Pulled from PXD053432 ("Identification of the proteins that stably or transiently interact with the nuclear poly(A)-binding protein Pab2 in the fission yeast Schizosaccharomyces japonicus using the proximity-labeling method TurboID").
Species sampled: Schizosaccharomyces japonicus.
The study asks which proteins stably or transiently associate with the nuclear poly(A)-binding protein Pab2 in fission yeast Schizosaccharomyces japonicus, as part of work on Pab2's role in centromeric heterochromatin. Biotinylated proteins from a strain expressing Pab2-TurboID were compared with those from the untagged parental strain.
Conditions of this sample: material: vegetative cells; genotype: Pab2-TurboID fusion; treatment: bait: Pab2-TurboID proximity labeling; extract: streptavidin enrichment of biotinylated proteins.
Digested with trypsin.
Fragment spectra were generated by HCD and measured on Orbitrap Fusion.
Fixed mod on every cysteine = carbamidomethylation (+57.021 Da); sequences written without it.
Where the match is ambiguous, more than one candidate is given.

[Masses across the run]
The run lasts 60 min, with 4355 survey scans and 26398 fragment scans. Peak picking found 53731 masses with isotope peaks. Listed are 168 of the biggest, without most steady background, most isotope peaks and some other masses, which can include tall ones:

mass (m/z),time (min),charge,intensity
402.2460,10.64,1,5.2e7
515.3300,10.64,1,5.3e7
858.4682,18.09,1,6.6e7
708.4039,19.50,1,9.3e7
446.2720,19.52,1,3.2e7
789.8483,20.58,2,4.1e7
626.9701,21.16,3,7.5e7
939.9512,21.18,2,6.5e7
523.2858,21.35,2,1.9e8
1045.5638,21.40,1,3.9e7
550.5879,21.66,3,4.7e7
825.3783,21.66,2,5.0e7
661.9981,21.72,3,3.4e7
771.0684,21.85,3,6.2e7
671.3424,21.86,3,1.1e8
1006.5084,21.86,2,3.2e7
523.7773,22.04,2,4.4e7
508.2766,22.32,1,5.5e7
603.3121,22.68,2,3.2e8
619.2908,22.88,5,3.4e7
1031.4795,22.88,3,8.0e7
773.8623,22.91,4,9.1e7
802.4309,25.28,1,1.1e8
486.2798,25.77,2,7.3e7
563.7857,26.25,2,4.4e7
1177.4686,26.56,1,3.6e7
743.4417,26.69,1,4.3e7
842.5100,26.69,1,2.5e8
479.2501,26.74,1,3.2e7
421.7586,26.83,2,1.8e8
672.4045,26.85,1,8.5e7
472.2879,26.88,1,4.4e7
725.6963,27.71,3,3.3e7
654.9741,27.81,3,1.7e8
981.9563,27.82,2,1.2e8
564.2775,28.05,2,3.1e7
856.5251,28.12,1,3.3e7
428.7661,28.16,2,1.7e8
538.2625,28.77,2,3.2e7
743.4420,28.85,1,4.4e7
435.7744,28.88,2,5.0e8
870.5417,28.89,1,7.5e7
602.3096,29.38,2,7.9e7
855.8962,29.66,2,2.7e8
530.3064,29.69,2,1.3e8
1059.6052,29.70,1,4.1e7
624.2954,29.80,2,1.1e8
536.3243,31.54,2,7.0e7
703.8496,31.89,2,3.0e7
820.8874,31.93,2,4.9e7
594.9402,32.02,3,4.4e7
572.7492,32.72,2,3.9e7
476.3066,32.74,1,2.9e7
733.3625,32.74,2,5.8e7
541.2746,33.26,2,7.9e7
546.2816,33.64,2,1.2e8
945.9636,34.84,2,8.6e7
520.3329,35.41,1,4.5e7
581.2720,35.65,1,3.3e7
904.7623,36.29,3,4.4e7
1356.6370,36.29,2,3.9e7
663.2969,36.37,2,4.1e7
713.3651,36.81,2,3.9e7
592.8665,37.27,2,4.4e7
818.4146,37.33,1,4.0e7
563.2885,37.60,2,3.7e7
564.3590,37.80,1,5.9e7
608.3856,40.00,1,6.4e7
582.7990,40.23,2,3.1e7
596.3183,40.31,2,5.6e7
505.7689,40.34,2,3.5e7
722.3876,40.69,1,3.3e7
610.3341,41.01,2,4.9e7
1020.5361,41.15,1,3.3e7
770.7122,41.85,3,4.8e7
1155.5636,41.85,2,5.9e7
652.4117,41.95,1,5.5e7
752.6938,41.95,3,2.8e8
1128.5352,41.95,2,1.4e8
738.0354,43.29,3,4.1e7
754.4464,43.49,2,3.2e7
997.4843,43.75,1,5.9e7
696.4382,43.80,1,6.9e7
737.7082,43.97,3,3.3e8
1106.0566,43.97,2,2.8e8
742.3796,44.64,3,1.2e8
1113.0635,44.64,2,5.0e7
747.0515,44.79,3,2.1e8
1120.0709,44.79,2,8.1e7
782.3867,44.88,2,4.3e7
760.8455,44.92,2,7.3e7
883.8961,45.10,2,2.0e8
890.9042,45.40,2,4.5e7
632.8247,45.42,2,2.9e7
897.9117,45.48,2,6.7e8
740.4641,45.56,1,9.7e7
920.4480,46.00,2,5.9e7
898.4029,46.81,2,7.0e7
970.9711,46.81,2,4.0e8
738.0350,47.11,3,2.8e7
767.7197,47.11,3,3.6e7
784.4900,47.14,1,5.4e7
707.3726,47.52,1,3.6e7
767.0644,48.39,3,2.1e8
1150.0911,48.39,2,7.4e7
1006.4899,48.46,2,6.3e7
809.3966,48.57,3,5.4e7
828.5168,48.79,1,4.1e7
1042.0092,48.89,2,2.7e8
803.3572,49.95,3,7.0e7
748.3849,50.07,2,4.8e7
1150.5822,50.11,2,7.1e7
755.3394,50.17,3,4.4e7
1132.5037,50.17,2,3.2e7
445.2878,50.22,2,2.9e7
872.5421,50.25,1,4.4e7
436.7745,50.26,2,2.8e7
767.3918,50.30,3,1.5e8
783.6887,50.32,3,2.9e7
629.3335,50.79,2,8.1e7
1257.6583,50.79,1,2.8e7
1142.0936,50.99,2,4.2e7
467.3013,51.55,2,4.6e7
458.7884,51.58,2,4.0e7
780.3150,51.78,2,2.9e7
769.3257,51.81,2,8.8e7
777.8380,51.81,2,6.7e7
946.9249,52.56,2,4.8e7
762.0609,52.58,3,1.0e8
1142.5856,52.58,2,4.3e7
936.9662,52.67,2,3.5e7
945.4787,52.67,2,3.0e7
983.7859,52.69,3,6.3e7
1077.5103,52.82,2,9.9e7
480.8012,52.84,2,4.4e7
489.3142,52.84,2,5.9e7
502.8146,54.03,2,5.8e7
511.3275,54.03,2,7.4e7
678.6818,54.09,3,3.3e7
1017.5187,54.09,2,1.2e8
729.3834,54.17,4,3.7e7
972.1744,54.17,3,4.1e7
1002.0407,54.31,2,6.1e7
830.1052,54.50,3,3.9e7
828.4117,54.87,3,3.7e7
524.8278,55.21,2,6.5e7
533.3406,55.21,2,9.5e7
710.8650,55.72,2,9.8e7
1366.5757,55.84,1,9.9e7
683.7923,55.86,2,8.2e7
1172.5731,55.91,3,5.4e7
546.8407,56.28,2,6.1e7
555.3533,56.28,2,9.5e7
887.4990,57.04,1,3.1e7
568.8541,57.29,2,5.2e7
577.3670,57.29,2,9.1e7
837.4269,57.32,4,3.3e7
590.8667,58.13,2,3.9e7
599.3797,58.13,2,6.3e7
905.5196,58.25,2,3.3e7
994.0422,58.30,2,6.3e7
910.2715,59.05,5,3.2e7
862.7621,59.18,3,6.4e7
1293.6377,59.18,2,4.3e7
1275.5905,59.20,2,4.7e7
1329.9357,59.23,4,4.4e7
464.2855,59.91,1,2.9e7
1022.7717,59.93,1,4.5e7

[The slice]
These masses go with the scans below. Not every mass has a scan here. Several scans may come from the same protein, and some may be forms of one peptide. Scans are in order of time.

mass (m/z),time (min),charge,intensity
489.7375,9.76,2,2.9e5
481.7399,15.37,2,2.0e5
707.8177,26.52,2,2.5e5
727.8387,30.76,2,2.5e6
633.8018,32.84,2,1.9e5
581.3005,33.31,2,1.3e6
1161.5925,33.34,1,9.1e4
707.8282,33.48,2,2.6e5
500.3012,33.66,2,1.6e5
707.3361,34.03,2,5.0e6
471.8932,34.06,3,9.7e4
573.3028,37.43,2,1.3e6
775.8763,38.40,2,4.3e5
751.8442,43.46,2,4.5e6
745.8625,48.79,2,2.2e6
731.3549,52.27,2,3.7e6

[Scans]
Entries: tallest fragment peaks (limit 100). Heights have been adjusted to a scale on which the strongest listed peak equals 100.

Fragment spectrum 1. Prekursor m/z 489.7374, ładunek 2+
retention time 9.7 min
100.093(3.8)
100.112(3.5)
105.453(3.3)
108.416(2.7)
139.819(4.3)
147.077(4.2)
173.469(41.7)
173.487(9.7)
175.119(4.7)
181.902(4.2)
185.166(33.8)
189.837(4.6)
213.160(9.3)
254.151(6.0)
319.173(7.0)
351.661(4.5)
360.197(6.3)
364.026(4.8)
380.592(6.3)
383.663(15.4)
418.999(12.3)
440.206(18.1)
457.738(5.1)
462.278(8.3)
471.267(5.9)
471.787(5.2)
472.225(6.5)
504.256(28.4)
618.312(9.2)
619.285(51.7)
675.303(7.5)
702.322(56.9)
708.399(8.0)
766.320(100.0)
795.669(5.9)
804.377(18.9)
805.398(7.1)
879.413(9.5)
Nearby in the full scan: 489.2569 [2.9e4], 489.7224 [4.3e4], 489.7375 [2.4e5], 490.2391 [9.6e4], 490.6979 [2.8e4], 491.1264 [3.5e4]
Possible identities:
1. VIM[Oxidation]DGQSGR [very strong, 99%]
Assignments:
766.320 → y7
702.322 → y7-CH4SO
619.285 → y6
185.166 → a2
504.256 → y5
440.206 → y8²⁺
383.663 → y7²⁺
879.413 → y8
213.160 → b2
319.173 → y3
360.197 → b3
457.738 → p-CH4SO²⁺
175.119 → y1

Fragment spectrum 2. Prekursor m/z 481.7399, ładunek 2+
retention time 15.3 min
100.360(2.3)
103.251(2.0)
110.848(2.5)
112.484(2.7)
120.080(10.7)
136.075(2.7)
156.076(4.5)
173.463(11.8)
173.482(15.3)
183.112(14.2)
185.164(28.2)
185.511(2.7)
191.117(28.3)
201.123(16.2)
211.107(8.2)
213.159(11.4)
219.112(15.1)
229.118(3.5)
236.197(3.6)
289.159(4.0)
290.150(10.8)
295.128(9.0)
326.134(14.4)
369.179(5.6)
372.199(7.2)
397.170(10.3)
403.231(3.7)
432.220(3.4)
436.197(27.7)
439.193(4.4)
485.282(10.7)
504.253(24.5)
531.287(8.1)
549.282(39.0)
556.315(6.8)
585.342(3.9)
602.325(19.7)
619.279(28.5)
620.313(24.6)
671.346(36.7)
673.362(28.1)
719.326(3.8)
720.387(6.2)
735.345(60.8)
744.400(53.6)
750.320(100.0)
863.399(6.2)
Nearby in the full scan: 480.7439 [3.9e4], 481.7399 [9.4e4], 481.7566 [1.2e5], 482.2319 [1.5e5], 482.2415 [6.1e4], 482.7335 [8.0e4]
Against scan 1, the neutral mass is about 16.00 Da lighter. Shared peaks include scan 1's b2, y5 and y6. Shifted by that mass: scan 1's y7 to 750.320, y8 to 863.399.
Possible identities:
1. VIMDGQSGR [very strong, 98%]
Assignments:
750.320 → y7
619.279 → y6
185.164 → a2
504.253 → y5
213.159 → b2
863.399 → y8

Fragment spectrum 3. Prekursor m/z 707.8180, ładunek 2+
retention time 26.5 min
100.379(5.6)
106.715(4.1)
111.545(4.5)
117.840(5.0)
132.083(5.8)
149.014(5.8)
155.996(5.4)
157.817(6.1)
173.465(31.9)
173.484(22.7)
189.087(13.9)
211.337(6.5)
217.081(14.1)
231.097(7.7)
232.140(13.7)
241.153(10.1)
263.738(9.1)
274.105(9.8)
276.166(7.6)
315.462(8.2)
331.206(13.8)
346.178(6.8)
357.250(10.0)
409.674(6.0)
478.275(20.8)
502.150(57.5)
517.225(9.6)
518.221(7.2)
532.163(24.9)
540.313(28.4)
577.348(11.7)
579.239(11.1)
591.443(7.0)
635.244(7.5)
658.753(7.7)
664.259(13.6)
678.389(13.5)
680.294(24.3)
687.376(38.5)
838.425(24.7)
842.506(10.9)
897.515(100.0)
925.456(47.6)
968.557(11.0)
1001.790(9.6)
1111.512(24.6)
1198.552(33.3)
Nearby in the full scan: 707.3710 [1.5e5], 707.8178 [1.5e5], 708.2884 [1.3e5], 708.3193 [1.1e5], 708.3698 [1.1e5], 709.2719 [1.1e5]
Possible identities:
1. SESGESCTVFVGR [very strong, 99%]
Assignments:
925.456 → y8
1198.552 → y11
838.425 → y7
1111.512 → y10
478.275 → y4
217.081 → b2
189.087 → a2
331.206 → y3
232.140 → y2
678.389 → y6
577.348 → y5
274.105 → int(ESG)

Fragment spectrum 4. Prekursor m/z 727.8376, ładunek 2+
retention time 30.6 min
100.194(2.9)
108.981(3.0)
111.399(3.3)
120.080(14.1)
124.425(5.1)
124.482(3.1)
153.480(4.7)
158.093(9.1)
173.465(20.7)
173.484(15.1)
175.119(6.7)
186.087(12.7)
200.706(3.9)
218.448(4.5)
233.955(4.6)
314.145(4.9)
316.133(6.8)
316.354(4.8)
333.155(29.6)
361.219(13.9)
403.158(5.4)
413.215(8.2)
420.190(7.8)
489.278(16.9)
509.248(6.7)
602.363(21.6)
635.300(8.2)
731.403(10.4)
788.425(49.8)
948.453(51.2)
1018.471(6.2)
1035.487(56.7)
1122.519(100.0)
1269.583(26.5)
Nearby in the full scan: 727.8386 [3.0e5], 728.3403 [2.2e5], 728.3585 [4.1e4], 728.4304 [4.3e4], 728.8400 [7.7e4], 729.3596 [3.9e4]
Possible identities:
1. NAFSSCGEIQSVR [very strong, 99%]
Assignments:
1122.519 → y10
1035.487 → y9
948.453 → y8
788.425 → y7
333.155 → b3
1269.583 → y11
602.363 → y5
489.278 → y4
120.080 → imm(F)
361.219 → y3
186.087 → b2
731.403 → y6
158.093 → a2
635.300 → y11²⁺
420.190 → b4
316.133 → b3-NH3
175.119 → y1
403.158 → b4-NH3

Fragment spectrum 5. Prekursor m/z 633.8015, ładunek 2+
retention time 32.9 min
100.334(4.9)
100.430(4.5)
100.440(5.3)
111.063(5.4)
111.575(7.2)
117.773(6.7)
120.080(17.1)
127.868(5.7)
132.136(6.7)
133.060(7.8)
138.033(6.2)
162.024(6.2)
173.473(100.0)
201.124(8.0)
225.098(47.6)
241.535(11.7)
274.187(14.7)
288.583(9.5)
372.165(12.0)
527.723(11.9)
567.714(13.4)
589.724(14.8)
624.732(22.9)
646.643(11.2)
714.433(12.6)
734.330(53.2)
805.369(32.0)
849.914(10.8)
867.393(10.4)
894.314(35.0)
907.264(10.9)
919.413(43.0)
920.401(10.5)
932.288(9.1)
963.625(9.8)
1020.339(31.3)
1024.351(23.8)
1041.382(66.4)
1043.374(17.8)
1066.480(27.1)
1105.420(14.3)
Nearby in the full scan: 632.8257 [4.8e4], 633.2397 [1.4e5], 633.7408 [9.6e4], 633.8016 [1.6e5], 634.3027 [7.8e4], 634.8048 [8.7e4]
Possible identities:
1. LSFNATEDDVR [very strong, 99%]
Assignments:
734.330 → y6
919.413 → y8
805.369 → y7
1066.480 → y9
120.080 → imm(F)
274.187 → y2
201.124 → b2

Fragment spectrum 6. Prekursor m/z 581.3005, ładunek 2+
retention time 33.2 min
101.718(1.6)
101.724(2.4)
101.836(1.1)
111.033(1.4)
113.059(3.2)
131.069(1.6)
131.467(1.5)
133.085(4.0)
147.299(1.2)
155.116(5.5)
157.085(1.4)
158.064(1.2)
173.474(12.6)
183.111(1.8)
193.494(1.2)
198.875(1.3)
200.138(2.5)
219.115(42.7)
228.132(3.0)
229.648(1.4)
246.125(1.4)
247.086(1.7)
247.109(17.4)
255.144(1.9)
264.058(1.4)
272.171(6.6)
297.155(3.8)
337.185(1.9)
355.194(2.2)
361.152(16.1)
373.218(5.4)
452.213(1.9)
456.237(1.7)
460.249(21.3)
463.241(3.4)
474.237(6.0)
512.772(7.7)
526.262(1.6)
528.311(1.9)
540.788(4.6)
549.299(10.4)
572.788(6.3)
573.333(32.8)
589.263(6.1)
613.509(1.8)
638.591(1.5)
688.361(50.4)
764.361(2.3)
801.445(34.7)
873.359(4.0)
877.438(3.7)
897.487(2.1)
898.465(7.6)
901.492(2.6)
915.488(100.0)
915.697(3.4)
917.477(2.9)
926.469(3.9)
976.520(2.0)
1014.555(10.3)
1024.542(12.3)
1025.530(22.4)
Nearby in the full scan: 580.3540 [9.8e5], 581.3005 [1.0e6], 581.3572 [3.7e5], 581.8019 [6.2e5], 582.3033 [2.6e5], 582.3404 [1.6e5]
Possible identities:
1. M[Oxidation]VNLDISTPR [very strong, 99%]
Assignments:
915.488 → y8
688.361 → y6
219.115 → a2
801.445 → y7
573.333 → y5
460.249 → y4
247.109 → b2
361.152 → b3
549.299 → p-CH4SO²⁺
1014.555 → y9
898.465 → y8-NH3
272.171 → y2
572.788 → p-NH3²⁺
589.263 → b5
474.237 → b4
373.218 → y3
297.155 → b3-CH4SO
228.132 → int(NL)
200.138 → int(NL-CO)
255.144 → y2-NH3
183.111 → b2-CH4SO

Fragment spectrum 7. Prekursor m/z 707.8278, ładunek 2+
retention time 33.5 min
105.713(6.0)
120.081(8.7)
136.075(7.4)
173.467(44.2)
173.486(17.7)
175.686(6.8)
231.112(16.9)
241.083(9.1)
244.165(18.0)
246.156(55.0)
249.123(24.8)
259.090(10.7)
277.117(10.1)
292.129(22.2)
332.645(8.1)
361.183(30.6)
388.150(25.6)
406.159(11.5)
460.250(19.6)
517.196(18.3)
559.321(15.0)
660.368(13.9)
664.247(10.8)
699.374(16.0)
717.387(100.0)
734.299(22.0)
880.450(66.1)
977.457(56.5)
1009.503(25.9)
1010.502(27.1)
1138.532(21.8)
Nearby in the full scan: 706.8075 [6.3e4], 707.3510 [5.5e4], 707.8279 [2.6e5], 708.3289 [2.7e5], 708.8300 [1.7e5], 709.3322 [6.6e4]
Possible identities:
1. EFEEYGTVVN[Deamidated]AR [very strong, 99%]
Assignments:
717.387 → y7
880.450 → y8
246.156 → y2
361.183 → y3
1010.502 → y9 M+1
1009.503 → y9
388.150 → b3-H2O
249.123 → a2
1138.532 → y10
460.250 → y4
517.196 → b4-H2O
699.374 → y7-H2O
559.321 → y5
660.368 → y6
406.159 → b3
259.090 → int(EE)
277.117 → b2
241.083 → int(EE-H2O)
120.081 → imm(F)
136.075 → imm(Y)

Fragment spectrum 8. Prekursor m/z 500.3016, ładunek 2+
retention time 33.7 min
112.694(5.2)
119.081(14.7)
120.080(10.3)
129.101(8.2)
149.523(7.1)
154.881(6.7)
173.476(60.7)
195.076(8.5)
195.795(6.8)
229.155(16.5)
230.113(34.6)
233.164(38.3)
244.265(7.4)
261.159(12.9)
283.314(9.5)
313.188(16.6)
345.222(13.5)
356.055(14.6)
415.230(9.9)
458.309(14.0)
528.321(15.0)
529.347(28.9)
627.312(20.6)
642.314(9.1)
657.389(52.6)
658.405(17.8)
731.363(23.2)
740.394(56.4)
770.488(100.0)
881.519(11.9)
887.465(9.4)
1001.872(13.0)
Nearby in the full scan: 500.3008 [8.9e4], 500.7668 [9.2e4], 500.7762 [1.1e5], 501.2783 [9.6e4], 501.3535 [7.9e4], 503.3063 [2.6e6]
Possible identities:
1. TQLQAIGLR [moderate, 80%]
2. another sequence or form [very weak, 20%]
Assignments:
770.488 → y7
230.113 → b2
529.347 → y5
313.188 → int(LQA)
458.309 → y4
345.222 → y3
881.519 → y8-NH3

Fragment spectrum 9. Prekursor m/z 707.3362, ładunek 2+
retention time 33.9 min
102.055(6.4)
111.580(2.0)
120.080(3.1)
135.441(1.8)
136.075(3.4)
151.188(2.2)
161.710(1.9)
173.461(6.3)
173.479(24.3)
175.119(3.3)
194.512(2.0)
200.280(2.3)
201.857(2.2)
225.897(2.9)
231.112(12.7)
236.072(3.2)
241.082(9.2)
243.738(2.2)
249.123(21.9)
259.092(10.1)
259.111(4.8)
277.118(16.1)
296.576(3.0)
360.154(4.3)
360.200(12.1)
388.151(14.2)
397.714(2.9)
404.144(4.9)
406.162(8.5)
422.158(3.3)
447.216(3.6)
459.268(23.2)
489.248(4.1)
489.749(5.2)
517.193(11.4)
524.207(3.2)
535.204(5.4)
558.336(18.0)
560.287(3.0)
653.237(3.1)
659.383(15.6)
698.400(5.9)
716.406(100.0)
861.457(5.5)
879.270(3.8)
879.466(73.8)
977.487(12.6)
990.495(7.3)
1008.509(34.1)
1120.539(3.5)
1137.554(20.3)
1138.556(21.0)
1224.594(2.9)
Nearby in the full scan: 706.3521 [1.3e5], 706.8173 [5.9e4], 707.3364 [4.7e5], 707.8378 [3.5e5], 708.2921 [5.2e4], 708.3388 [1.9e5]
Against scan 7, the neutral mass is about 0.98 Da lighter. Shared peaks include that scan's b2 and b3. Shifted by that mass: that scan's y3 to 360.200, y4 to 459.268, y5 to 558.336, y6 to 659.383, y7 to 716.406.
Possible identities:
1. EFEEYGTVVNAR [very strong, 99%]
Assignments:
716.406 → y7
879.466 → y8
1008.509 → y9
459.268 → y4
249.123 → a2
1138.556 → y10 M+1
1137.554 → y10
558.336 → y5
277.118 → b2
659.383 → y6
388.151 → b3-H2O
360.200 → y3
517.193 → b4-H2O
259.092 → int(EE)
241.082 → int(EE-H2O)
406.162 → b3
990.495 → y9-H2O
102.055 → a1
698.400 → y7-H2O
861.457 → y8-H2O
535.204 → b4
404.144 → int(EEY-H2O)
259.111 → b2-H2O
136.075 → imm(Y)
422.158 → int(EEY)
175.119 → y1
120.080 → imm(F)

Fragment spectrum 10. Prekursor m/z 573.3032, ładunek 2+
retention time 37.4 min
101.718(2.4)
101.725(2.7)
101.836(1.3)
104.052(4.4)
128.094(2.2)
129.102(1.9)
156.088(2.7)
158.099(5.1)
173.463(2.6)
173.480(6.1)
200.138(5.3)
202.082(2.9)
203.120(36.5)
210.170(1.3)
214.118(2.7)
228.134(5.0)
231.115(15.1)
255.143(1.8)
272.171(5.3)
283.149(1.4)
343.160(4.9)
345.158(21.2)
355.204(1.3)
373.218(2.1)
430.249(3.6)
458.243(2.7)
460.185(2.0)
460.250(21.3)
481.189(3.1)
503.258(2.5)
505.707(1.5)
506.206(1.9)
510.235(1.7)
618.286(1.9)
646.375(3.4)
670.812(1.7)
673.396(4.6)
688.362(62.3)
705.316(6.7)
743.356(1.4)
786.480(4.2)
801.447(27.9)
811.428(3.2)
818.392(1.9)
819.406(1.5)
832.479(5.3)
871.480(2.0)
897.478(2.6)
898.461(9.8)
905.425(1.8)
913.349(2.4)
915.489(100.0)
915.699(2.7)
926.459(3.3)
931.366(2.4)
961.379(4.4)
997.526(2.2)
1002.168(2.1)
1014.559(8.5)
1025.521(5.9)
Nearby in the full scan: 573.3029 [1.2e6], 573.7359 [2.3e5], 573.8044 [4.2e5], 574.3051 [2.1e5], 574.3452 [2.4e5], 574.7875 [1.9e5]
Relative to scan 6, the neutral mass is about 15.99 Da lighter. The peaks in common include scan 6's y2, y3, y4, y6, y7, y8 and y9. Moved by the same mass: scan 6's b2 to 231.115, b3 to 345.158, b4 to 458.243.
Possible identities:
1. MVNLDISTPR [very strong, 99%]
Assignments:
915.489 → y8
688.362 → y6
203.120 → a2
801.447 → y7
460.250 → y4
345.158 → b3
231.115 → b2
898.461 → y8-NH3
1014.559 → y9
272.171 → y2
200.138 → int(NL-CO)
228.134 → int(NL)
343.160 → int(NLD)
104.052 → imm(M)
430.249 → a4
214.118 → int(VN)
458.243 → b4
897.478 → y8-H2O
997.526 → y9-NH3
373.218 → y3
255.143 → y2-NH3

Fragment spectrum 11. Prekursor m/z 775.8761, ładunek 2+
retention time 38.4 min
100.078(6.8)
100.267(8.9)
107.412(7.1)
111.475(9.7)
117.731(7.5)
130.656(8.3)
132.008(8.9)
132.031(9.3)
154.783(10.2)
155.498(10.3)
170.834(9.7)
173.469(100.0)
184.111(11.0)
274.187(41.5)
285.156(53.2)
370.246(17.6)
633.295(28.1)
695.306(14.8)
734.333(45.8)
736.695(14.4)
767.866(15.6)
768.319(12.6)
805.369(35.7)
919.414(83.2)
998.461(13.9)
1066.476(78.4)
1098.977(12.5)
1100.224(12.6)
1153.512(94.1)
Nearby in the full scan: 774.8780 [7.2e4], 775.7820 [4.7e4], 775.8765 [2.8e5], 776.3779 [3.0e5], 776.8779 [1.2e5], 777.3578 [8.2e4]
Relative to scan 5, the neutral mass is about 284.15 Da heavier. The peaks in common include scan 5's y2, y6, y7, y8 and y9.
Possible identities:
1. IGNLSFNATEDDVR [very strong, 99%]
Assignments:
1153.512 → y10
919.414 → y8
1066.476 → y9
285.156 → b3
734.333 → y6
274.187 → y2
805.369 → y7

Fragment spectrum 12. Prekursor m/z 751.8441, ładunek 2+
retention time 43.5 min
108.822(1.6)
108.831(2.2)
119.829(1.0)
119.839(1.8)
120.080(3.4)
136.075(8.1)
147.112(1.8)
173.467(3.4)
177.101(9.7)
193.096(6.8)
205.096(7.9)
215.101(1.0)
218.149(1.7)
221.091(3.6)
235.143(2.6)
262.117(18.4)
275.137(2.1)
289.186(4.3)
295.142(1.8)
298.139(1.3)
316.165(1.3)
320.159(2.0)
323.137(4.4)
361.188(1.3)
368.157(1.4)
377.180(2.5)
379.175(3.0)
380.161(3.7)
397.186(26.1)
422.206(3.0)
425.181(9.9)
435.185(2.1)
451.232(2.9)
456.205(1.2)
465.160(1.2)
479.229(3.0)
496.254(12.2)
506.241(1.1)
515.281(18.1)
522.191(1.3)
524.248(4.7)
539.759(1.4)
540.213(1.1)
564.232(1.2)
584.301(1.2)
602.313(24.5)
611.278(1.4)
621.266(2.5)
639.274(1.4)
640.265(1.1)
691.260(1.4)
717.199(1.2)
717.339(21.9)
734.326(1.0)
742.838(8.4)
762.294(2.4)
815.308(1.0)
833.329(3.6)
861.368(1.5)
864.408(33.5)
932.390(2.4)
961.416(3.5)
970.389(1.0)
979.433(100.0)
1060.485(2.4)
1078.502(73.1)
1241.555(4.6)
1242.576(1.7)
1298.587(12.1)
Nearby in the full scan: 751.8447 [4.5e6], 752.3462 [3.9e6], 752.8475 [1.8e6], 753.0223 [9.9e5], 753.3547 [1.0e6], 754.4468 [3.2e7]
Possible identities:
1. GFGYVDFDSPEAAK [very strong, 99%]
Assignments:
979.433 → y9
1078.502 → y10
864.408 → y8
397.186 → a4
602.313 → y6
717.339 → y7
262.117 → b3
515.281 → y5
496.254 → a5
1298.587 → y12
425.181 → b4
177.101 → a2
742.838 → p-H2O²⁺
136.075 → imm(Y)
205.096 → b2
193.096 → int(GY-CO)
524.248 → b5
1241.555 → y11
289.186 → y3
221.091 → int(GY)
961.416 → y9-H2O
120.080 → imm(F)
621.266 → b6-H2O
1060.485 → y10-H2O
435.185 → int(GYVD)
320.159 → int(GYV)
147.112 → y1
218.149 → y2
639.274 → b6
611.278 → a6
368.157 → int(FGY)
539.759 → y10²⁺
298.139 → int(PEA)
584.301 → y6-H2O
465.160 → int(DFDS)
506.241 → b5-H2O
215.101 → int(VD)
970.389 → b9-H2O

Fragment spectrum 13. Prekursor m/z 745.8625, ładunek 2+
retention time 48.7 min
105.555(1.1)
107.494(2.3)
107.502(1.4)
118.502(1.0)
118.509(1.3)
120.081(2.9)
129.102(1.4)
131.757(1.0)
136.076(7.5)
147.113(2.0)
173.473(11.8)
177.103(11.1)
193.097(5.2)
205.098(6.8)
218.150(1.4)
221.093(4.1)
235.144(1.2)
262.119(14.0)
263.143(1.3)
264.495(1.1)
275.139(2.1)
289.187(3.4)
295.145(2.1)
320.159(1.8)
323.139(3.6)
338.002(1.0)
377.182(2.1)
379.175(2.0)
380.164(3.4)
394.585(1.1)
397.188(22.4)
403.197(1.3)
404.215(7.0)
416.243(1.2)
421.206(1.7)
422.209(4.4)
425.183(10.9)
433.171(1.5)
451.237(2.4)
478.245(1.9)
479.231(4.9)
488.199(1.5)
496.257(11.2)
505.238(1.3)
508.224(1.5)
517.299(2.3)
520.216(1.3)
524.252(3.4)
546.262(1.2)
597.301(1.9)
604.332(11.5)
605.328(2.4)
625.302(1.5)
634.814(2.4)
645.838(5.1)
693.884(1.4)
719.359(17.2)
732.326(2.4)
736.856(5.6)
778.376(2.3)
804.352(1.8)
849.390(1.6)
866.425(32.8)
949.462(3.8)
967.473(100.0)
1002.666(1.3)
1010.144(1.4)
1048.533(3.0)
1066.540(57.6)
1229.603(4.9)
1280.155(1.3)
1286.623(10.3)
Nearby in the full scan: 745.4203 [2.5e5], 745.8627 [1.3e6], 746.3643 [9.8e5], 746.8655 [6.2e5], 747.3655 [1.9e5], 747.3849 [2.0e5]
Possible identities:
1. GFGYVTFDSIDAAK [very strong, 99%]
Assignments:
967.473 → y9
1066.540 → y10
866.425 → y8
397.188 → a4
719.359 → y7
262.119 → b3
604.332 → y6
496.257 → a5
177.103 → a2
425.183 → b4
1286.623 → y12
136.076 → imm(Y)
404.215 → y4
205.098 → b2
736.856 → p-H2O²⁺
193.097 → int(GY-CO)
1229.603 → y11
221.093 → int(GY)
949.462 → y9-H2O
289.187 → y3
524.252 → b5
1048.533 → y10-H2O
120.081 → imm(F)
634.814 → y12-H2O²⁺
517.299 → y5
147.113 → y1
597.301 → a6
320.159 → int(GYV)
421.206 → int(GYVT)
625.302 → b6
218.150 → y2
129.102 → y1-H2O

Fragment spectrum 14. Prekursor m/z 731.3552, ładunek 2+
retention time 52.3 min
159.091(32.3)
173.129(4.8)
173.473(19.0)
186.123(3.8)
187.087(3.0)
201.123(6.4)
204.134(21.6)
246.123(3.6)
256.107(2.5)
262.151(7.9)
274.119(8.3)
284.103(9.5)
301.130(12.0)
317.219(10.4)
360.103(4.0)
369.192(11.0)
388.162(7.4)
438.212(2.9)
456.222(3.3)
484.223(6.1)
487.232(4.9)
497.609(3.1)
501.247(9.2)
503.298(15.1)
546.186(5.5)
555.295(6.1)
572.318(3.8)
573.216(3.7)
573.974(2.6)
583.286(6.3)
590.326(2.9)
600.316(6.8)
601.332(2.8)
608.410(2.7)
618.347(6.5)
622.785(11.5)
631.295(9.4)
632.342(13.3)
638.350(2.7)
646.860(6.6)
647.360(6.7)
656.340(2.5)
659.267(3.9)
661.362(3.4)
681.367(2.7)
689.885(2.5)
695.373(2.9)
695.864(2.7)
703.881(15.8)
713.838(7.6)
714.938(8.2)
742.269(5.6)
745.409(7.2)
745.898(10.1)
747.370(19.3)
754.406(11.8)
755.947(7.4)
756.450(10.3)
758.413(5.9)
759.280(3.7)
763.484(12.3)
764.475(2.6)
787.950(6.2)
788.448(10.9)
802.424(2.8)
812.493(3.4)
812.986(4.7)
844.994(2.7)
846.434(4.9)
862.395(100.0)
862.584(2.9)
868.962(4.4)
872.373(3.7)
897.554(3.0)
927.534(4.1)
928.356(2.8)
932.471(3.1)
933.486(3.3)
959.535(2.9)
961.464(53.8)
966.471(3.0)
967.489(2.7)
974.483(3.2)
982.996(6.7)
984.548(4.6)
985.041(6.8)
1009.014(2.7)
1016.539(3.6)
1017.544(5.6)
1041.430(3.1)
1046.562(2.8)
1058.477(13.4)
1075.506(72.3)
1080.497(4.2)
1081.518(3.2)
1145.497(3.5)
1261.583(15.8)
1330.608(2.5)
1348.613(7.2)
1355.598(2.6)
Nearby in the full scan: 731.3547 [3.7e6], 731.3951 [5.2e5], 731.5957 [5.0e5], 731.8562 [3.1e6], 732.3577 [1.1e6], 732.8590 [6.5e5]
Possible identities:
1. LSWNVDDEWLGK [very strong, 99%]
Assignments:
862.395 → y7
1075.506 → y9
961.464 → y8
159.091 → imm(W)
204.134 → y2
747.370 → y6
1261.583 → y10
503.298 → y4
1058.477 → y9-NH3
632.342 → y5
301.130 → int(WN)
622.785 → y10-NH3²⁺
369.192 → b3-H2O
317.219 → y3
631.295 → y10²⁺
501.247 → b4
274.119 → int(SW)
388.162 → int(SWN)
1348.613 → y11
600.316 → b5
201.123 → b2
583.286 → b5-NH3
484.223 → b4-NH3
546.186 → int(DDEW)
487.232 → int(SWNV)
173.129 → a2
360.103 → int(DDE)
572.318 → a5
186.123 → y2-H2O
246.123 → int(SW-CO)
1145.497 → b9
256.107 → int(SW-H2O)
1330.608 → y11-H2O

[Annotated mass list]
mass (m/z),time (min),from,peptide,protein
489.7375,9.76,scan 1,VIM[Oxidation]DGQSGR,gar2
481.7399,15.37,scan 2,VIMDGQSGR,gar2
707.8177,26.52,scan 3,SESGESCTVFVGR,gar2
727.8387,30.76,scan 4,NAFSSCGEIQSVR,gar2
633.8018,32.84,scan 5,LSFNATEDDVR,gar2
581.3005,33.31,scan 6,M[Oxidation]VNLDISTPR,gar2
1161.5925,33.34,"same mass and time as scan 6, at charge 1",M[Oxidation]VNLDISTPR,gar2
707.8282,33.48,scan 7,EFEEYGTVVN[Deamidated]AR,gar2
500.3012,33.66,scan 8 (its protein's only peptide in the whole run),TQLQAIGLR (uncertain),"did4, if the peptide is right (rests on one peptide)"
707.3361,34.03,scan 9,EFEEYGTVVNAR,gar2
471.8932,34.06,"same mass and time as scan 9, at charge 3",EFEEYGTVVNAR,gar2
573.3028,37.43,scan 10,MVNLDISTPR,gar2
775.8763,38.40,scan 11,IGNLSFNATEDDVR,gar2
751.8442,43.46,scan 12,GFGYVDFDSPEAAK,gar2
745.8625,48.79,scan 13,GFGYVTFDSIDAAK,gar2
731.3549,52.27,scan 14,LSWNVDDEWLGK,gar2

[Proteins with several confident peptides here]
- Scans 1, 2, 3, 4, 5, 6, 7, 9, 10, 11, 12, 13 and 14: 10 peptides of RRM domain-containing protein (gar2, B6JV57). These scans cover residues 200-245, 248-261, 276-285, 314-340 and 352-365 of its 449 residues.